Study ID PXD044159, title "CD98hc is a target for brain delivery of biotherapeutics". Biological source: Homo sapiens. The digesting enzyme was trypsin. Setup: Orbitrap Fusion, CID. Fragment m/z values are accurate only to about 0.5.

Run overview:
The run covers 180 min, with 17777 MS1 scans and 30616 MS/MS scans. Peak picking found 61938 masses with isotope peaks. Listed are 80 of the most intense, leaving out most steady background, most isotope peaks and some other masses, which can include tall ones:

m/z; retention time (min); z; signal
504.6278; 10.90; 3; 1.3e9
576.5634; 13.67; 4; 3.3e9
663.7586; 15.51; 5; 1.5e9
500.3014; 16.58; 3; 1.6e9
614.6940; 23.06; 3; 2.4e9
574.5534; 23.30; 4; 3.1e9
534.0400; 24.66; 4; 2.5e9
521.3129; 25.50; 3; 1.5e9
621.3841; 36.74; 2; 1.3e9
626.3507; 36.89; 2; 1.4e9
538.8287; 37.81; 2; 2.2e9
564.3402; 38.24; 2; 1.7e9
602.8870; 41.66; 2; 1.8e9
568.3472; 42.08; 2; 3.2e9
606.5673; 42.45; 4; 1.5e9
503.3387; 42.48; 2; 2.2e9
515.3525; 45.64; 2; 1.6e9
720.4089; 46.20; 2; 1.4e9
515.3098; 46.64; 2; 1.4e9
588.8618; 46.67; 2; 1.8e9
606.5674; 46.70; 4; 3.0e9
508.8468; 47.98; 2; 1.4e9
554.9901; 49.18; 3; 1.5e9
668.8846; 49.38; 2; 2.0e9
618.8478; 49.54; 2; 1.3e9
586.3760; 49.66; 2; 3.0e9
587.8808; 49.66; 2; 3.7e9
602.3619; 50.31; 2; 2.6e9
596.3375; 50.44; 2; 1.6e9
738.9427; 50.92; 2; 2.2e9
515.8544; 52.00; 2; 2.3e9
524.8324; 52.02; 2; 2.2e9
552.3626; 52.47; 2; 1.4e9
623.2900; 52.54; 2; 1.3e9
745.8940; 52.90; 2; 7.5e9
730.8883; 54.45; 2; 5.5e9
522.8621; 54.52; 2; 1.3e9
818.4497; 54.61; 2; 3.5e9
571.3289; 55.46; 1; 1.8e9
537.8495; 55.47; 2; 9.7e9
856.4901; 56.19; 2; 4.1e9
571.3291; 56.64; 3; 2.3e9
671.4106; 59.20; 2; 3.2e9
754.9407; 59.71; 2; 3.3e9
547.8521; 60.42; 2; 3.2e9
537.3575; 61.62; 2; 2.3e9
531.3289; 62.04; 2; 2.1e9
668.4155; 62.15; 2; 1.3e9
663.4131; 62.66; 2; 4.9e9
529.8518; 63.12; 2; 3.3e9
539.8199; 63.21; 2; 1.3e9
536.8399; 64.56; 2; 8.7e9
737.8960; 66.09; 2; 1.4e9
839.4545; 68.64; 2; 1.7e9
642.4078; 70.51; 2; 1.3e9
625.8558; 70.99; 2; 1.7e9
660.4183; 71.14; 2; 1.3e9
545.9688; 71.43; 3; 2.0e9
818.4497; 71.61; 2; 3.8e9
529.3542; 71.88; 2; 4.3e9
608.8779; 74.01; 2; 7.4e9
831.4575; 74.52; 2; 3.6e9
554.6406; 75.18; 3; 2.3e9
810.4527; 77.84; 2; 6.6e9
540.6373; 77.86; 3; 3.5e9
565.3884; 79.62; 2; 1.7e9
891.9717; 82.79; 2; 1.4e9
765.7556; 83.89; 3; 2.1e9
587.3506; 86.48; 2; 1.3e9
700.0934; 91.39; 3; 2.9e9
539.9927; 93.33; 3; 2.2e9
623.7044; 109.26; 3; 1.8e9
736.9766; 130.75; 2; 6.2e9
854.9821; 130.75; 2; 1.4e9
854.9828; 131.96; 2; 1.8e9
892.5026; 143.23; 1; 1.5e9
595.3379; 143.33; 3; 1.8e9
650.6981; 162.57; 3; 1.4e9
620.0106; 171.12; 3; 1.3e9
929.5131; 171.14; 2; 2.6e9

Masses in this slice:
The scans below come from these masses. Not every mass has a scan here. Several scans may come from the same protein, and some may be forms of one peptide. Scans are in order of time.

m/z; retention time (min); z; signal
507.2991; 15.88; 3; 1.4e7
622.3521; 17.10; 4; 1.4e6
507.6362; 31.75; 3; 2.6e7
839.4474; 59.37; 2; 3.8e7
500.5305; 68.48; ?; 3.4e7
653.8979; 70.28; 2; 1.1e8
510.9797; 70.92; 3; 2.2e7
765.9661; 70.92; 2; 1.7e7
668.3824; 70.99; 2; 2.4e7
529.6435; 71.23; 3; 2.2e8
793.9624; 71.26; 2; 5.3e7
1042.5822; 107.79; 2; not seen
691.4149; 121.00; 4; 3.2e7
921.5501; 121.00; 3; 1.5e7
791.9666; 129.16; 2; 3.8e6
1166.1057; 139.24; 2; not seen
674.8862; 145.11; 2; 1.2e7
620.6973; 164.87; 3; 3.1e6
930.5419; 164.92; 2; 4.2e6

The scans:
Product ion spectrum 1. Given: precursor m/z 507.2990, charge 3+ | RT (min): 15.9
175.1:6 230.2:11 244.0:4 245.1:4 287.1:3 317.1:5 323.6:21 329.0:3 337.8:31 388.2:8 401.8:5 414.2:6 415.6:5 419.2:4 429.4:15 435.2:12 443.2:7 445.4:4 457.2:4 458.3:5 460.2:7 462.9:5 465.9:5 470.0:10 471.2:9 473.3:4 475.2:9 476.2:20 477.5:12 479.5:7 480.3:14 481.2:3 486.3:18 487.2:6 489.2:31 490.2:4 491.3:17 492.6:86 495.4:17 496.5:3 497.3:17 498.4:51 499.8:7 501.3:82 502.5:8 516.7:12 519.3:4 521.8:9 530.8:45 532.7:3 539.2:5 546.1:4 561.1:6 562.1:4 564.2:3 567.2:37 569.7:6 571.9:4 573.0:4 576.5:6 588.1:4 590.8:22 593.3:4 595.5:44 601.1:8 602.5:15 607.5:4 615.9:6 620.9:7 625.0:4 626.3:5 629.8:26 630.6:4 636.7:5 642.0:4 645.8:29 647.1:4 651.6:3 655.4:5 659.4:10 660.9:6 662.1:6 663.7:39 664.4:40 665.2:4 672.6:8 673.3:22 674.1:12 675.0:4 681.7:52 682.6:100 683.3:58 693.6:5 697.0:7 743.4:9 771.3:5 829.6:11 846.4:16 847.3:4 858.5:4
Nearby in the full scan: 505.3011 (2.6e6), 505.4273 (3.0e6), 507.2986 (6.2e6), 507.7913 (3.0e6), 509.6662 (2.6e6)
Marked peaks: p-H2O^3 501.3, b6^2 530.8, b9-H2O^2 664.4, b2^2 337.8, b8^2 629.8, b9^2 673.3, y8 846.4, y9^2 602.5, b5^2 480.3, a3 743.4, b6-H2O^2 521.8, y4 460.2, y1 175.1, b1 317.1, y8+i 847.3, b4 858.5
Top candidate: [TMT6plex]-SK[TMT6plex]PSTTPTSR - very strong

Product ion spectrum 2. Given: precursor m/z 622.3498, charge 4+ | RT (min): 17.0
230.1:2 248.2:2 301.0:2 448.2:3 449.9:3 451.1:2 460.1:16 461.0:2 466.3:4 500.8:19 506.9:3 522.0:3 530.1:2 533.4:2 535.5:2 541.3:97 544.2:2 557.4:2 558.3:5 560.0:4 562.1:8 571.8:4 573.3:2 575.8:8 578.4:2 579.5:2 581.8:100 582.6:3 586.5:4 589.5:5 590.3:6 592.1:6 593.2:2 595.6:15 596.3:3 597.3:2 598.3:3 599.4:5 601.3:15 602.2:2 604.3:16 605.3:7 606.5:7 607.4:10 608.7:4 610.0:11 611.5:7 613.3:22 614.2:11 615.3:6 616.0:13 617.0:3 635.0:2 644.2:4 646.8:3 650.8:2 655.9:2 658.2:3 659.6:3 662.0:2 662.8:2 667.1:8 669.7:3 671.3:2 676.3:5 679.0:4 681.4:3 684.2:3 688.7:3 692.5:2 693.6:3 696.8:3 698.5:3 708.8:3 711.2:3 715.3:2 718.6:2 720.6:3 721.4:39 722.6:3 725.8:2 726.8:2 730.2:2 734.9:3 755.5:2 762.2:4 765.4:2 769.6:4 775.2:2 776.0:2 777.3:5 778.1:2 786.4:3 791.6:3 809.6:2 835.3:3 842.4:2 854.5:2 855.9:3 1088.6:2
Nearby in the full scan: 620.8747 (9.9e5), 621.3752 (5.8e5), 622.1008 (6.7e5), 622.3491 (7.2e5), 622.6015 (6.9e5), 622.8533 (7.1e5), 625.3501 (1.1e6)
Marked peaks: -
Top candidate: unknown

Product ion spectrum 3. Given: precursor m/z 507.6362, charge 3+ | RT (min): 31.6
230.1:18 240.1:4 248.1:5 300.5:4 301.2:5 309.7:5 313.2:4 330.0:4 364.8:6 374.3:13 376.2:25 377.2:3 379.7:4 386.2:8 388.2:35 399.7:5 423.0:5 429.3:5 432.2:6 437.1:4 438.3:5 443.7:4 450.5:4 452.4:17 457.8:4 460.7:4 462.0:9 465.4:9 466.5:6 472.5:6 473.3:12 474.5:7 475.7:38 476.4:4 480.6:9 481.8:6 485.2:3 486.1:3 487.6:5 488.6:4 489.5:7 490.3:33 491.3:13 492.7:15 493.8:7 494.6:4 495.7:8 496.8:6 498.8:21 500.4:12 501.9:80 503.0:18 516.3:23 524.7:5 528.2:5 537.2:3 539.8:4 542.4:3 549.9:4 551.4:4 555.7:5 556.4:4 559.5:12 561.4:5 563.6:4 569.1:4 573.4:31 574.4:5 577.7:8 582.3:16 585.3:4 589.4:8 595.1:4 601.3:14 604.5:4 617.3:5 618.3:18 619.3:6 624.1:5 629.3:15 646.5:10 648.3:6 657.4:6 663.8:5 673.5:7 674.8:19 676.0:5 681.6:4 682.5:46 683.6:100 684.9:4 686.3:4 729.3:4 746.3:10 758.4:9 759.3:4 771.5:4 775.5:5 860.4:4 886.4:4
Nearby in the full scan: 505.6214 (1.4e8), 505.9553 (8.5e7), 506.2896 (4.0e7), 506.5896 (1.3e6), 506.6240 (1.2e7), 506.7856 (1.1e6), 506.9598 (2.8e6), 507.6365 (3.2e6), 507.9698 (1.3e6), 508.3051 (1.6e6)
Marked peaks: p-H2O^3 501.9, b4^2 388.2, y2 490.3, b7^2 573.4, y1 376.2, b6^2 or b2-NH3 516.3, y3 618.3, b5^2 452.4, b3-NH3 629.3, y3-NH3 601.3, y2+i 491.3, y2-NH3 473.3, y7-H2O^2 559.5, b3 646.5, y4 746.3, b1 386.2, y3+i 619.3, b4 775.5, y1+i 377.2
Top candidate: [TMT6plex]-RFLEQQNK[TMT6plex] - very strong

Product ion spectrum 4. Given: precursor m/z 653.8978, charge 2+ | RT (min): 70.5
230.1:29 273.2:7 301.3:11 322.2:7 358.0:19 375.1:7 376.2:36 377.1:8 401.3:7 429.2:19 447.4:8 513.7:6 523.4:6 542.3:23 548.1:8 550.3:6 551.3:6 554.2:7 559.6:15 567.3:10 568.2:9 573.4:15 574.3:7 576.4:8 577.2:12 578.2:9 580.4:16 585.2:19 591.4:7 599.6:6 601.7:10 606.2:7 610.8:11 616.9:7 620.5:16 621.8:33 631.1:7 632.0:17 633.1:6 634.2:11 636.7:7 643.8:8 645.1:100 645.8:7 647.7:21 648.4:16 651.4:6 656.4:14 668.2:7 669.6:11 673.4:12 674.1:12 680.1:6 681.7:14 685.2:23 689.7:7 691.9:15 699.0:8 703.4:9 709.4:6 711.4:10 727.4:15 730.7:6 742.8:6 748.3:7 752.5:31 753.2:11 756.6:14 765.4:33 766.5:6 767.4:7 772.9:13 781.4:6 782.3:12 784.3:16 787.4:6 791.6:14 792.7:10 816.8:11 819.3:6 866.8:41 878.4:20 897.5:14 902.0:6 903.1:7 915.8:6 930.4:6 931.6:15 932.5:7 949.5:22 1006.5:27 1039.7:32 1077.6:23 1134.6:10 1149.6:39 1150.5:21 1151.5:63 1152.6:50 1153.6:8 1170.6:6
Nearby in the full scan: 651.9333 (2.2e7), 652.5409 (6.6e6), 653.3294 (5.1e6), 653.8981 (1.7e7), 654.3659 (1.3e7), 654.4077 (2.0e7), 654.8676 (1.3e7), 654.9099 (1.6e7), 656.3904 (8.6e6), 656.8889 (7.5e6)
Marked peaks: p-H2O^2 645.1, y1 376.2, y5 765.4, y8 1006.5, b4 542.3, y7 949.5, y6 878.4, b3 429.2, b2 358.0, y3 580.4, b7 784.3, b6 727.4, b8 931.6, b5 656.4, b1 301.3, y1+i 377.1, b7-NH3 767.4, a3 401.3, y5-NH3 748.3, a1 273.2, b6-H2O 709.4, y4 651.4
Top candidate: [TMT6plex]-AGALNAGFK[TMT6plex] - very strong

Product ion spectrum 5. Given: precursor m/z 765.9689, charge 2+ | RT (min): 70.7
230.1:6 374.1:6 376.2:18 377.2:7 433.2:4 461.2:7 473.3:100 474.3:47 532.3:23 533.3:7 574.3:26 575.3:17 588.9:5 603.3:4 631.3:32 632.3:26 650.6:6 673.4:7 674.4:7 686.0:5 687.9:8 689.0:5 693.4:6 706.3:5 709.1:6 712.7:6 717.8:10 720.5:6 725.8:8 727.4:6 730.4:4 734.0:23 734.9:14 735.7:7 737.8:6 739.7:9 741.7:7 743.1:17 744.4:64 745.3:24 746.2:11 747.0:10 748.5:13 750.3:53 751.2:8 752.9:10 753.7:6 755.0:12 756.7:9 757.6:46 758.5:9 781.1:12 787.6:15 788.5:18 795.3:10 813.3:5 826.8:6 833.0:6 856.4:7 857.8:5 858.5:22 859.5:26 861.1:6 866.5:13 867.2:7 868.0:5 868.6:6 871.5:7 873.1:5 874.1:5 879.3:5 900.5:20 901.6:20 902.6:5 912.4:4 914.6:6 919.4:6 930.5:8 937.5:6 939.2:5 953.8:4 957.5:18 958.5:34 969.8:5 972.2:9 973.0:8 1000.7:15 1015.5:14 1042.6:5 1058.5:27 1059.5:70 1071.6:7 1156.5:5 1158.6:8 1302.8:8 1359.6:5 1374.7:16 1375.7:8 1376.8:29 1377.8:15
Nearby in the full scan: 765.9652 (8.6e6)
Marked peaks: y2 473.3, b6 744.4, b5 631.3, b9 1058.5, y3 574.3, b6+i 745.3, b4 532.3, b7 858.5, y6 900.5, b8 957.5, y1 376.2, y5 787.6, y4 673.4, b3 461.2, b4+i 533.3, b2 374.1, a5 603.3, a3 433.2
Top candidate: [TMT6plex]-GSSAVLNVTPK[TMT6plex] - very strong

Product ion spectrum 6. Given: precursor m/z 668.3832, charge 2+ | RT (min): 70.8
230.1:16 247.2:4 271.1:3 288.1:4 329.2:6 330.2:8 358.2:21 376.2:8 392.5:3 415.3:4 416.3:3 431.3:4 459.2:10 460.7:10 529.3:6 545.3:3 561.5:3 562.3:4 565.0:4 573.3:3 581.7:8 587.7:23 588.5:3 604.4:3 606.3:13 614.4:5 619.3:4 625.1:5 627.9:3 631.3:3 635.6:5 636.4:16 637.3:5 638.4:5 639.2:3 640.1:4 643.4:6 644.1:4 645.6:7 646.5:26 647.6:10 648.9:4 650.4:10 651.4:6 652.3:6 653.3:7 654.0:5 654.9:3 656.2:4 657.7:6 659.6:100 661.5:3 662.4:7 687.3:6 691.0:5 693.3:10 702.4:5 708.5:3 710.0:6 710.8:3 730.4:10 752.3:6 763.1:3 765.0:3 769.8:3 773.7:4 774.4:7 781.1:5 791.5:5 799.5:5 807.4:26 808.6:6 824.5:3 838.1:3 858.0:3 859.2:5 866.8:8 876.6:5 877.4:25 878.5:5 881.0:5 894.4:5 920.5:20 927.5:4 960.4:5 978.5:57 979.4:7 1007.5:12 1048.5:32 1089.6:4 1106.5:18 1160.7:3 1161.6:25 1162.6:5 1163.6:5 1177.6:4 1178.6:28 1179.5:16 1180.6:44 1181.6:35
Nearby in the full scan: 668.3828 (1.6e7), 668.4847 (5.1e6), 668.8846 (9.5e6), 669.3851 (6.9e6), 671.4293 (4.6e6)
Marked peaks: p-H2O^2 659.6, y8 978.5, b7 1048.5, b5 807.4, y7 877.4, b8 1161.6, b1 358.2, b6 920.5, b3 606.3, b2 459.2, y6 730.4, b4 693.3, a1 330.2, y8+i 979.4, y5 643.4, y4 529.3, y7+i 878.5, b8+i 1162.6, y2 288.1, a2 431.3, y3 416.3
Top candidate: [TMT6plex]-QTFSNLQIR - very strong

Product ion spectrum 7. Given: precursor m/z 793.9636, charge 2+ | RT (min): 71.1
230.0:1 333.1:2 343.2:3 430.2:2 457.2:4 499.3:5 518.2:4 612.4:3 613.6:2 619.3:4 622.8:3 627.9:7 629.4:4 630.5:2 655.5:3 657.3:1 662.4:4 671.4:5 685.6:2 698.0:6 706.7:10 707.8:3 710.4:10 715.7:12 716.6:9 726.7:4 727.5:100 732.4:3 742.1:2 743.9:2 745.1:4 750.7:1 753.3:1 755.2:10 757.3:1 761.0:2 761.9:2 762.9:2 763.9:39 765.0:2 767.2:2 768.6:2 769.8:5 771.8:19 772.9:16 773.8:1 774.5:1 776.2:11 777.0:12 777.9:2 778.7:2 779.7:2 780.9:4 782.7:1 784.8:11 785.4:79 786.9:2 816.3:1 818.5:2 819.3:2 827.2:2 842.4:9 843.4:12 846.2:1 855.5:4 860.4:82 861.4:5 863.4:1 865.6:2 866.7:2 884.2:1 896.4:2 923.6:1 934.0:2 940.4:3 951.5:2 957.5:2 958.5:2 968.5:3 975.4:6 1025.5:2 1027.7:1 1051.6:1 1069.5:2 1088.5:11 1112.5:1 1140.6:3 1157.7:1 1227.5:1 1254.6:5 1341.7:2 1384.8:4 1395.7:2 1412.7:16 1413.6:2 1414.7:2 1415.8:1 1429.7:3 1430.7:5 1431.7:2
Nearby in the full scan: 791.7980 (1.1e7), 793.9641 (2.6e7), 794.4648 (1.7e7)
Marked peaks: b4 727.5, y8 860.4, b11 1412.7, y8-NH3 843.4, y10 1088.5, p-H2O^2 784.8, b11^2 706.7, b4-NH3 710.4, y8-H2O 842.4, y9 975.4, b9 1254.6, b2 499.3, y8+i 861.4, y5 518.2, y6 619.3, a11 1384.8, b5 855.5, y7 732.4, y11^2 622.8, b8 1140.6, b1 343.2, b6 968.5, b3 612.4, b10 1341.7, b7 1069.5, b11+i 1413.6, y3 333.1
Top candidate: [TMT6plex]-LRLDQLTANSAR - very strong

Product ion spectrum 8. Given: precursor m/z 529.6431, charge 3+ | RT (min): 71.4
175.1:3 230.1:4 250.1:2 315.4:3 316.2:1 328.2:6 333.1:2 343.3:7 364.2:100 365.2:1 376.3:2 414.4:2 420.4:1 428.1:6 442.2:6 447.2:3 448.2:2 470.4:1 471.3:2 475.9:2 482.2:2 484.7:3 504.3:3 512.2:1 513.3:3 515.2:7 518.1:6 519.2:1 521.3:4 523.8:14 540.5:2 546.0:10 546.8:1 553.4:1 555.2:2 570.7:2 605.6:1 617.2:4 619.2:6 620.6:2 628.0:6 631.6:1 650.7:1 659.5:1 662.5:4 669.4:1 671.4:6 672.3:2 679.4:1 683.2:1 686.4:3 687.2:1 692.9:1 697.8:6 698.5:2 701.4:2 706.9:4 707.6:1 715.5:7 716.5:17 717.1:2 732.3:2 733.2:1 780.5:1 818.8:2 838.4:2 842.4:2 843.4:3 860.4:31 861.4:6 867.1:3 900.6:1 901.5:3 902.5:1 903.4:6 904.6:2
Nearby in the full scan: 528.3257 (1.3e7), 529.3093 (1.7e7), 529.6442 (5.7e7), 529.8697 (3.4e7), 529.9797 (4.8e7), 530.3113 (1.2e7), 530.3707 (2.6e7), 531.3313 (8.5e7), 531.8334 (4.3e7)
The same neutral mass as scan 7, in a different charge state and at about the same time. Shared peaks include that scan's b1, b11^2, y6, y7 and y8.
Marked peaks: b4^2 364.2, y8 860.4, p-H2O^3 523.8, b1 343.3, b10^2 671.4, y6 619.2, y8+i 861.4, b9^2 628.0, b11^2 706.9, y4 447.2, y1 175.1, y7 732.3, y7+i 733.2
Top candidate: [TMT6plex]-LRLDQLTANSAR - very strong

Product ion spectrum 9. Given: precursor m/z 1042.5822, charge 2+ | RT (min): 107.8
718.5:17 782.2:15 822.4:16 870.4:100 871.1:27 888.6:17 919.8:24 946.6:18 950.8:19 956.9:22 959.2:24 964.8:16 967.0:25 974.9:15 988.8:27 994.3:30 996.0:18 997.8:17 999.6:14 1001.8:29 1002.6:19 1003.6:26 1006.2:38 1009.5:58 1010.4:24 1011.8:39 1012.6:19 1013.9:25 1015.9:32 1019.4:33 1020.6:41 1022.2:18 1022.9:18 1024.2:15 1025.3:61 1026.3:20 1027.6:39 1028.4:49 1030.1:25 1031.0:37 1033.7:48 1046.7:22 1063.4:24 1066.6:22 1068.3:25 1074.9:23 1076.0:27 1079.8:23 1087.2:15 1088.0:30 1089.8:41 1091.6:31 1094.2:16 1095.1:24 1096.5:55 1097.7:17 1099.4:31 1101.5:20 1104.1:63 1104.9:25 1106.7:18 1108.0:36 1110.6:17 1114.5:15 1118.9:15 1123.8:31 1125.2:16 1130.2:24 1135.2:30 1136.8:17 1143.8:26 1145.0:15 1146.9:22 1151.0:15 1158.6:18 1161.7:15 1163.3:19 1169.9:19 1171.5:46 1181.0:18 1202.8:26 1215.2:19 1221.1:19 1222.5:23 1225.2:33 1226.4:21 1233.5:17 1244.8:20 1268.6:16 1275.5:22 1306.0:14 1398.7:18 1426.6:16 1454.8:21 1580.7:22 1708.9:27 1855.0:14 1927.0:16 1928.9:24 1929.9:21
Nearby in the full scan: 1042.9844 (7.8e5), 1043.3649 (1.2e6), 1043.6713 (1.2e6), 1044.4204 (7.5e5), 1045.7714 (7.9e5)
Marked peaks: y14^2 870.4, p-H2O^2 1033.7, b14 1708.9, b12 1580.7, y12 1454.8, y5 718.5, y7 888.6
Top candidate: [TMT6plex]-DREGFFTNGLTLGAK[TMT6plex] - strong

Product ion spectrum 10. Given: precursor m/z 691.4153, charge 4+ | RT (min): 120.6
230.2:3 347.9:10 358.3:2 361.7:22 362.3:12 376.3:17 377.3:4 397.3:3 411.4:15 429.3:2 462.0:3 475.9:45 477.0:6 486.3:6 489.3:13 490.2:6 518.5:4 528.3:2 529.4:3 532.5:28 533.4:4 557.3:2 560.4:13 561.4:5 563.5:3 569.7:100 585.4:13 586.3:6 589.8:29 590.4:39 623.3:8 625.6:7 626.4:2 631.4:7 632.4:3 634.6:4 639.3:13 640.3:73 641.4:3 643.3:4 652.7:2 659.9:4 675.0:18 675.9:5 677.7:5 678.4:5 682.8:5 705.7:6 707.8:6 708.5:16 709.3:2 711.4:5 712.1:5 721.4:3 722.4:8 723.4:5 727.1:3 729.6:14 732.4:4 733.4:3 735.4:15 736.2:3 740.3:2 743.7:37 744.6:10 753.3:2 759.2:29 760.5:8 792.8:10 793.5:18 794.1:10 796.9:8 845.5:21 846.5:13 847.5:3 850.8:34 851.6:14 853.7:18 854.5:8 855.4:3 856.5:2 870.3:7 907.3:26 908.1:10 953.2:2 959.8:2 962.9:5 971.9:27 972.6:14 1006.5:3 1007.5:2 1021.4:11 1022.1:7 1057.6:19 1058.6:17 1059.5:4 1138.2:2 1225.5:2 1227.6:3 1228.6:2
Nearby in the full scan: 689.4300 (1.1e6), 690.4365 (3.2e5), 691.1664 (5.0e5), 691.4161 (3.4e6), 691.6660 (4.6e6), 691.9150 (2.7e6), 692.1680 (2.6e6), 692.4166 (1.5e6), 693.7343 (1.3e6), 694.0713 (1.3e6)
Marked peaks: b11^3 569.7, b13^3 640.3, b6^2 475.9, y10^2 743.7, y12^2 850.8, b8^2 589.8, b7^2 532.5, y14^2 971.9, y13^2 907.3, b4^2 361.7, y6 845.5, y8 1057.6, b11^2 853.7, b10^2 675.0, y1 376.3, b5^2 411.4, b3 585.4, y3 560.4, y6+i 846.5, b9^2 639.3, y2 489.3, y15^2 1021.4, y11^2 792.8, b4 722.4, y4 631.4, b2 486.3, b3+i 586.3, y3+i 561.4, b4+i 723.4, y1+i 377.3, y5 732.4, y4+i 632.4, a3 557.3
Top candidate: [TMT6plex]-QQVHVELDVAK[TMT6plex]PDLTAALK[TMT6plex] - very strong

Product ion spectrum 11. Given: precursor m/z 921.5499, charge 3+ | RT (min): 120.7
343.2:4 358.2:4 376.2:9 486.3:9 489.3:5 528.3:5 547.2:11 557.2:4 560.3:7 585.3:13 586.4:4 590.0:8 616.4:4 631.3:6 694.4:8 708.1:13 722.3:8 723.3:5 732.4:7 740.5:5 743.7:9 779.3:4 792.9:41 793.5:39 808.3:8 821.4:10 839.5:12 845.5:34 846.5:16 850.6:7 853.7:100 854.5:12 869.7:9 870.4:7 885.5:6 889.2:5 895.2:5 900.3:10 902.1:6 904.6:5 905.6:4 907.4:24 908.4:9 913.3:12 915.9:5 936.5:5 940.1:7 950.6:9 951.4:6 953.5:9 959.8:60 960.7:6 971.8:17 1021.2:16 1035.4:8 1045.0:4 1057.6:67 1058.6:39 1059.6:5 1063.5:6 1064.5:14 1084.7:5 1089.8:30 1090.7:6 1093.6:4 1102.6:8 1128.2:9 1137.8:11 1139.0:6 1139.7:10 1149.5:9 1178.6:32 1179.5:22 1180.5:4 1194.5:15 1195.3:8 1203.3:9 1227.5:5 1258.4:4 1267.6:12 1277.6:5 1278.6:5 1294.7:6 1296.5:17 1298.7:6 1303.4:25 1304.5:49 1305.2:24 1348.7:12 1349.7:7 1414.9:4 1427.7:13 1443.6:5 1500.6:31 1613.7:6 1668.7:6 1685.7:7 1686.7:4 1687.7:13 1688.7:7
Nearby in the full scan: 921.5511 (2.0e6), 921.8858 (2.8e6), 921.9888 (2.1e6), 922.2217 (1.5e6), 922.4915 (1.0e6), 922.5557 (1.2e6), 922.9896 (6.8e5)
The same neutral mass as scan 10, at another charge and at about the same time. Shared peaks include scan 10's y6, y8, y10^2, y11^2, y12^2, y13^2, y14^2 and y15^2.
Marked peaks: b11^2 853.7, y8 1057.6, b13^2 959.8, y11^2 792.9, y8+i 1058.6, y6 845.5, b8 1178.6, y16^2 1089.8, y13^2 907.4, b8+i 1179.5, y14^2 971.8, y15^2 1021.2, y6+i 846.5, b18^2 or y18-H2O^2 1194.5, y9^2 708.1, b3 585.3, b10 1348.7, b17^2 1137.8, b5 821.4, y17^2 1139.7, y10^2 743.7, y1 376.2, b2 486.3, y18^2 1203.3, b6 950.6, b16^2 1102.6, b4 722.3, b8^2 590.0, y3 560.3, y5 732.4, b10+i 1349.7, y12^2 850.6, b7 1063.5, b6+i 951.4, y4 631.3, b12^2 902.1, y2 489.3, b9 1277.6, b4+i 723.3, b9+i 1278.6, b1 358.2, y9 1414.9, b3+i 586.4
Top candidate: [TMT6plex]-QQVHVELDVAK[TMT6plex]PDLTAALK[TMT6plex] - very strong

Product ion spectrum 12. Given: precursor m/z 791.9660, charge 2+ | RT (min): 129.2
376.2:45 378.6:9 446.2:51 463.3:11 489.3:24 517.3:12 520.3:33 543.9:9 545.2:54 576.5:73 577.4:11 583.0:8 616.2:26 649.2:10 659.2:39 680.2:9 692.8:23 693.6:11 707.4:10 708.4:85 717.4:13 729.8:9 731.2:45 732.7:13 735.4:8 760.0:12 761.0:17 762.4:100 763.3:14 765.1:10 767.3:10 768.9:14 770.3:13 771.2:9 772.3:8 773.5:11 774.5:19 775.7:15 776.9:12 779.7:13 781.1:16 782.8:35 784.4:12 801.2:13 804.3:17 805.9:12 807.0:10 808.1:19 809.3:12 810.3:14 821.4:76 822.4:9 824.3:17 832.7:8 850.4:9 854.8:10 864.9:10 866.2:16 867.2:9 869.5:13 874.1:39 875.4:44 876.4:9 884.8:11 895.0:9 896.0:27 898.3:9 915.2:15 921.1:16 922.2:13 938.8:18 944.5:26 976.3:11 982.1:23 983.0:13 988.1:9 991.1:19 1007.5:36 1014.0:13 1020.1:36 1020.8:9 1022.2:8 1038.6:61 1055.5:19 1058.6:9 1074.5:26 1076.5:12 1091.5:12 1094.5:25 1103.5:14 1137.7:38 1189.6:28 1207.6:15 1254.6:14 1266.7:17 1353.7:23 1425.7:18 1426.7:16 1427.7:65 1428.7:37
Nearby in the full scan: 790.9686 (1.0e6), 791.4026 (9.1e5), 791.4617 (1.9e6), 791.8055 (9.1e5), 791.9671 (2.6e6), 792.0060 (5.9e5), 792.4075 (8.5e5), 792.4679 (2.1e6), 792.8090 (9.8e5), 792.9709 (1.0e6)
Marked peaks: y4 762.4, b4 708.4, b5 821.4, y3 576.5, y6 1038.6, b3 545.2, b2 446.2, y1 376.2, y5 875.4, y7 1137.7, b6 1007.5, p-H2O^2 782.8, b8-H2O 1189.6, b7 1094.5, y2 489.3, y8 1266.7, b8 1207.6, y4+i 763.3, b7-H2O 1076.5, a3 517.3, y3+i 577.4, b5+i 822.4, y5+i 876.4
Top candidate: [TMT6plex]-SEVYIWSLK[TMT6plex] - very strong

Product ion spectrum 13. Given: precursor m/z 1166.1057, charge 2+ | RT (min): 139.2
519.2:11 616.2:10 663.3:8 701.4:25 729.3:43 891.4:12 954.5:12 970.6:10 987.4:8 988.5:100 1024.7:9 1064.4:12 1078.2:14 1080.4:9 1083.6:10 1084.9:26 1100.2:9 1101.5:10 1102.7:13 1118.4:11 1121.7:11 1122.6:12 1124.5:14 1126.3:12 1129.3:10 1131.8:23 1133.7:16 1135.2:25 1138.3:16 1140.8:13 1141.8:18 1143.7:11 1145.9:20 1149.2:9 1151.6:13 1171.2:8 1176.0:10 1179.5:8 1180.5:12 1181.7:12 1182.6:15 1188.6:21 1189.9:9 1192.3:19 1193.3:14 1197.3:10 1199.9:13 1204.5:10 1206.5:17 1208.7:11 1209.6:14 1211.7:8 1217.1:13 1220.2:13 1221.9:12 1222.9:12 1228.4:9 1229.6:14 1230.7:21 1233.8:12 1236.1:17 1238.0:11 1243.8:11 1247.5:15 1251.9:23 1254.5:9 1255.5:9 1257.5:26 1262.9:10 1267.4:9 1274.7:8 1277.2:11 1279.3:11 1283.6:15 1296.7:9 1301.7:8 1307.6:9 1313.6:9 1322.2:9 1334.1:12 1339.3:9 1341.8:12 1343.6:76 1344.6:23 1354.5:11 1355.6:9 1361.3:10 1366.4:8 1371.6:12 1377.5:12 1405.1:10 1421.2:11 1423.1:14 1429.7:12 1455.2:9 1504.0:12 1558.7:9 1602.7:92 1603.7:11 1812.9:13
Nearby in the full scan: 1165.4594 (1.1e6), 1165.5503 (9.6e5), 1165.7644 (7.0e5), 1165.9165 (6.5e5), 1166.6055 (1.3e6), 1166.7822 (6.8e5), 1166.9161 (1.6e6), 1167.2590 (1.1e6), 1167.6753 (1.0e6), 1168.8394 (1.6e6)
Marked peaks: y6 988.5, y12 1602.7, b10 1343.6, b4 729.3, a4 701.4, b10+i 1344.6, y9 1230.7, b9 1229.6, y14 1812.9, y7 1102.7, y10 1377.5, b6 954.5, y5 891.4, b2 519.2, y12+i 1603.7, b7 1101.5, b3 616.2, b7-H2O 1083.6, y3 663.3, b9-H2O 1211.7
Top candidate: [TMT6plex]-EC[Carbamidomethyl]PIPQFAGNPPMTWK[TMT6plex] - very strong

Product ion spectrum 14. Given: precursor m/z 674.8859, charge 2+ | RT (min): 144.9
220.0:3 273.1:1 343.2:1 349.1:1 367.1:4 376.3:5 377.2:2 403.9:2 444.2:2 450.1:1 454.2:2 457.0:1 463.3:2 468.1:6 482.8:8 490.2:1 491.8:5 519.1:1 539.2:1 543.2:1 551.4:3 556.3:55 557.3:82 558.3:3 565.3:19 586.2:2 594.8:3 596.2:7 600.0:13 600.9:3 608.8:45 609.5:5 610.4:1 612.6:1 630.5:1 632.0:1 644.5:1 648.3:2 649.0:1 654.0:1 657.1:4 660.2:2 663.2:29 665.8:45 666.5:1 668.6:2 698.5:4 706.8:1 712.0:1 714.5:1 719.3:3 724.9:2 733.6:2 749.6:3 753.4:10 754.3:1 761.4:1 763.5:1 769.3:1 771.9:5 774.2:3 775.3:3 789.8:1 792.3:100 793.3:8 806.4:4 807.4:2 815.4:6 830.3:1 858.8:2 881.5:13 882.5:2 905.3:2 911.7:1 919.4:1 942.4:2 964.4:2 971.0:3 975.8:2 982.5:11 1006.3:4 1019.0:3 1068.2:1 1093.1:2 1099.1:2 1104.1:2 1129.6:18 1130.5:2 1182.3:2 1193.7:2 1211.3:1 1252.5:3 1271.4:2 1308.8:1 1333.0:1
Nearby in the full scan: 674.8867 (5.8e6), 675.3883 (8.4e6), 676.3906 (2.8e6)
Marked peaks: y7 792.3, b3 557.3, p-H2O^2 665.8, b8 1129.6, b6 881.5, b7 982.5, b5 753.4, y7+i 793.3, y5 596.2, y4 468.1, y3 367.1, y7-NH3 775.3, y7-H2O 774.2, y2 220.0, b3+i 558.3, b8+i 1130.5, b6+i 882.5, b5+i 754.3
Top candidate: [TMT6plex]-ITIPVQTFSN - very strong

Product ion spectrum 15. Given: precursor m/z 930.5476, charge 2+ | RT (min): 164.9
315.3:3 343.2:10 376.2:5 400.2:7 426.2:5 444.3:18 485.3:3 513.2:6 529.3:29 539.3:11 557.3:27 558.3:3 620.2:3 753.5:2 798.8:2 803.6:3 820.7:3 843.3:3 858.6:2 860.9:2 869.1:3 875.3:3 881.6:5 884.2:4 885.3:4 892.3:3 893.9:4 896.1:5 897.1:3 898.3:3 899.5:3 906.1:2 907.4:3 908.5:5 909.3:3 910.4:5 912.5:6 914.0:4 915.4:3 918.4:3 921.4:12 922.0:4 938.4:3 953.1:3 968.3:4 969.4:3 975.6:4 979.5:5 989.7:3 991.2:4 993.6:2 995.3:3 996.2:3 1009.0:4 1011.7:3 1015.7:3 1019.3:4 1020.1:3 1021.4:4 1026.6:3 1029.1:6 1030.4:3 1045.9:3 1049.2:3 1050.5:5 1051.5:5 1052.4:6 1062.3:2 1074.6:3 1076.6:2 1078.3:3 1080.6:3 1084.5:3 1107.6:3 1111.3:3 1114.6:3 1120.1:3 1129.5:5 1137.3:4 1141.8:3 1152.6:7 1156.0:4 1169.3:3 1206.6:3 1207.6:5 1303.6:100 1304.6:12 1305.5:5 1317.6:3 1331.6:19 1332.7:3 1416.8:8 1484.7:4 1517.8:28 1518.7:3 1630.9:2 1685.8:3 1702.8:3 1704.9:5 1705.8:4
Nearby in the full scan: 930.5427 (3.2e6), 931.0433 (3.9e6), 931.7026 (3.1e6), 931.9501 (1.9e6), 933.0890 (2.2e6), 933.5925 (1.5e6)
Compared with scan 14, the neutral mass is about 511.32 Da heavier. The peaks in common include that scan's b3, b5, b6 and b8. Moved by the same mass: that scan's y4 to 979.5 (y8 here), y5 to 1107.6 (y9 here), y7 to 1303.6 (y11 here).
Marked peaks: y11 1303.6, y4 529.3, y13 1517.8, b3 557.3, b10 1331.6, b2 444.3, p-H2O^2 921.4, y11+i 1304.6, b3-H2O 539.3, b1 343.2, y12 1416.8, b6 881.6, b2-H2O 426.2, y8 979.5, b8 1129.5, b13 1685.8, y9 1107.6, b10+i 1332.7, y13+i 1518.7, b3+i 558.3, y10 1206.6, a1 315.3, b5 753.5
Top candidate: [TMT6plex]-ITIPVQTFSN[Deamidated]LQIR - strong

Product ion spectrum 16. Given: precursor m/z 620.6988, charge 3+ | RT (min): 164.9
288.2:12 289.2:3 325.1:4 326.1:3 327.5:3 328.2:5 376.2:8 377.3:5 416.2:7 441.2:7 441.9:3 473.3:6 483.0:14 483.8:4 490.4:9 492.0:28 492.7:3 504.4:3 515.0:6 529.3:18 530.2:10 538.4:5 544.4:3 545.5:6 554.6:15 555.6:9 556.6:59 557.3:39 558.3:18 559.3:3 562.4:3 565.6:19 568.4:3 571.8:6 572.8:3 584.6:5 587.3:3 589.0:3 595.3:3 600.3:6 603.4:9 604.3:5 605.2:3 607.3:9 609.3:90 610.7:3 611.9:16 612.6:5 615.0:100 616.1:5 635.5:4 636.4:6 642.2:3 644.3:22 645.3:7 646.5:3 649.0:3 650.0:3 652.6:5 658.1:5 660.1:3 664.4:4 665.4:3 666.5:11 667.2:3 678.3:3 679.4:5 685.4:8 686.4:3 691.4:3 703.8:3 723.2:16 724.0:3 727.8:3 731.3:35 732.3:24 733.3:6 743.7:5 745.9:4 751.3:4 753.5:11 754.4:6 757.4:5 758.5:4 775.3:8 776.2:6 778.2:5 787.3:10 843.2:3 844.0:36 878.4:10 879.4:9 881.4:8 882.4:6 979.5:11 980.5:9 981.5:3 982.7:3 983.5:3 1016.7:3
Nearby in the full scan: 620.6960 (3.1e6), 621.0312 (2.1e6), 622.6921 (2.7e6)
Same neutral mass as scan 15, at another charge and at about the same time. Shared peaks include that scan's b3, b5, b6, y4 and y8.
Marked peaks: p-H2O^3 615.0, b9^2 609.3, b3 557.3, b13^2 844.0, y6 731.3, b7^2 492.0, y5 644.3, b8^2 565.6, b3+i 558.3, y4 529.3, b11^2 723.2, y9^2 554.6, y2 288.2, b10^2 666.5, y8 979.5, b5 753.5, b12^2 787.3, y7 878.4, y8^2 490.4, b6 881.4, y5+i 645.3, b5+i 754.4, b7 982.7
Top candidate: [TMT6plex]-ITIPVQTFSN[Deamidated]LQIR - very strong

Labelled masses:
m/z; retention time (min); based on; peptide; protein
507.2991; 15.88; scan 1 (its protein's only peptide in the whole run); [TMT6plex]-SK[TMT6plex]PSTTPTSR; SPATA2 (rests on one peptide)
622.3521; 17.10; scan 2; unlabelled; -
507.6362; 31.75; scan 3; [TMT6plex]-RFLEQQNK[TMT6plex]; GFAP (or a close relative)
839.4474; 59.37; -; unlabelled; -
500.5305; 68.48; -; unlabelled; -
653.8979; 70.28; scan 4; [TMT6plex]-AGALNAGFK[TMT6plex]; GFAP
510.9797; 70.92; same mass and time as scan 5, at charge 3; [TMT6plex]-GSSAVLNVTPK[TMT6plex]; DENND3
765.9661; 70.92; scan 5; [TMT6plex]-GSSAVLNVTPK[TMT6plex]; DENND3
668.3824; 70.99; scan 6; [TMT6plex]-QTFSNLQIR; GFAP
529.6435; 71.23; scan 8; [TMT6plex]-LRLDQLTANSAR; GFAP
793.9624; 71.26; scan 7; [TMT6plex]-LRLDQLTANSAR; GFAP
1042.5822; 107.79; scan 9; [TMT6plex]-DREGFFTNGLTLGAK[TMT6plex]; PFN2
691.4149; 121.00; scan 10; [TMT6plex]-QQVHVELDVAK[TMT6plex]PDLTAALK[TMT6plex]; GFAP
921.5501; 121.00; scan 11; [TMT6plex]-QQVHVELDVAK[TMT6plex]PDLTAALK[TMT6plex]; GFAP
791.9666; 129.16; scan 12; [TMT6plex]-SEVYIWSLK[TMT6plex]; DENND3
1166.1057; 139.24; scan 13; [TMT6plex]-EC[Carbamidomethyl]PIPQFAGNPPMTWK[TMT6plex]; CYBB
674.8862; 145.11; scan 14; [TMT6plex]-ITIPVQTFSN; GFAP
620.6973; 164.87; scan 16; [TMT6plex]-ITIPVQTFSN[Deamidated]LQIR; GFAP
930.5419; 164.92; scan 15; [TMT6plex]-ITIPVQTFSN[Deamidated]LQIR; GFAP

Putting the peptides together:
- Scans 3, 4, 6, 7, 8, 10, 11, 14, 15 and 16: 7 peptides of Glial fibrillary acidic protein (GFAP, P14136). These scans cover residues 55-63, 88-95, 125-136, 218-236 and 377-390 of its 432 residues. 1 of the peptides could also come from a close relative.
- Scans 5 and 12: 2 peptides of DENN domain-containing protein 3 (DENND3, A2RUS2). These scans cover residues 501-511 and 1098-1106 of its 1198 residues.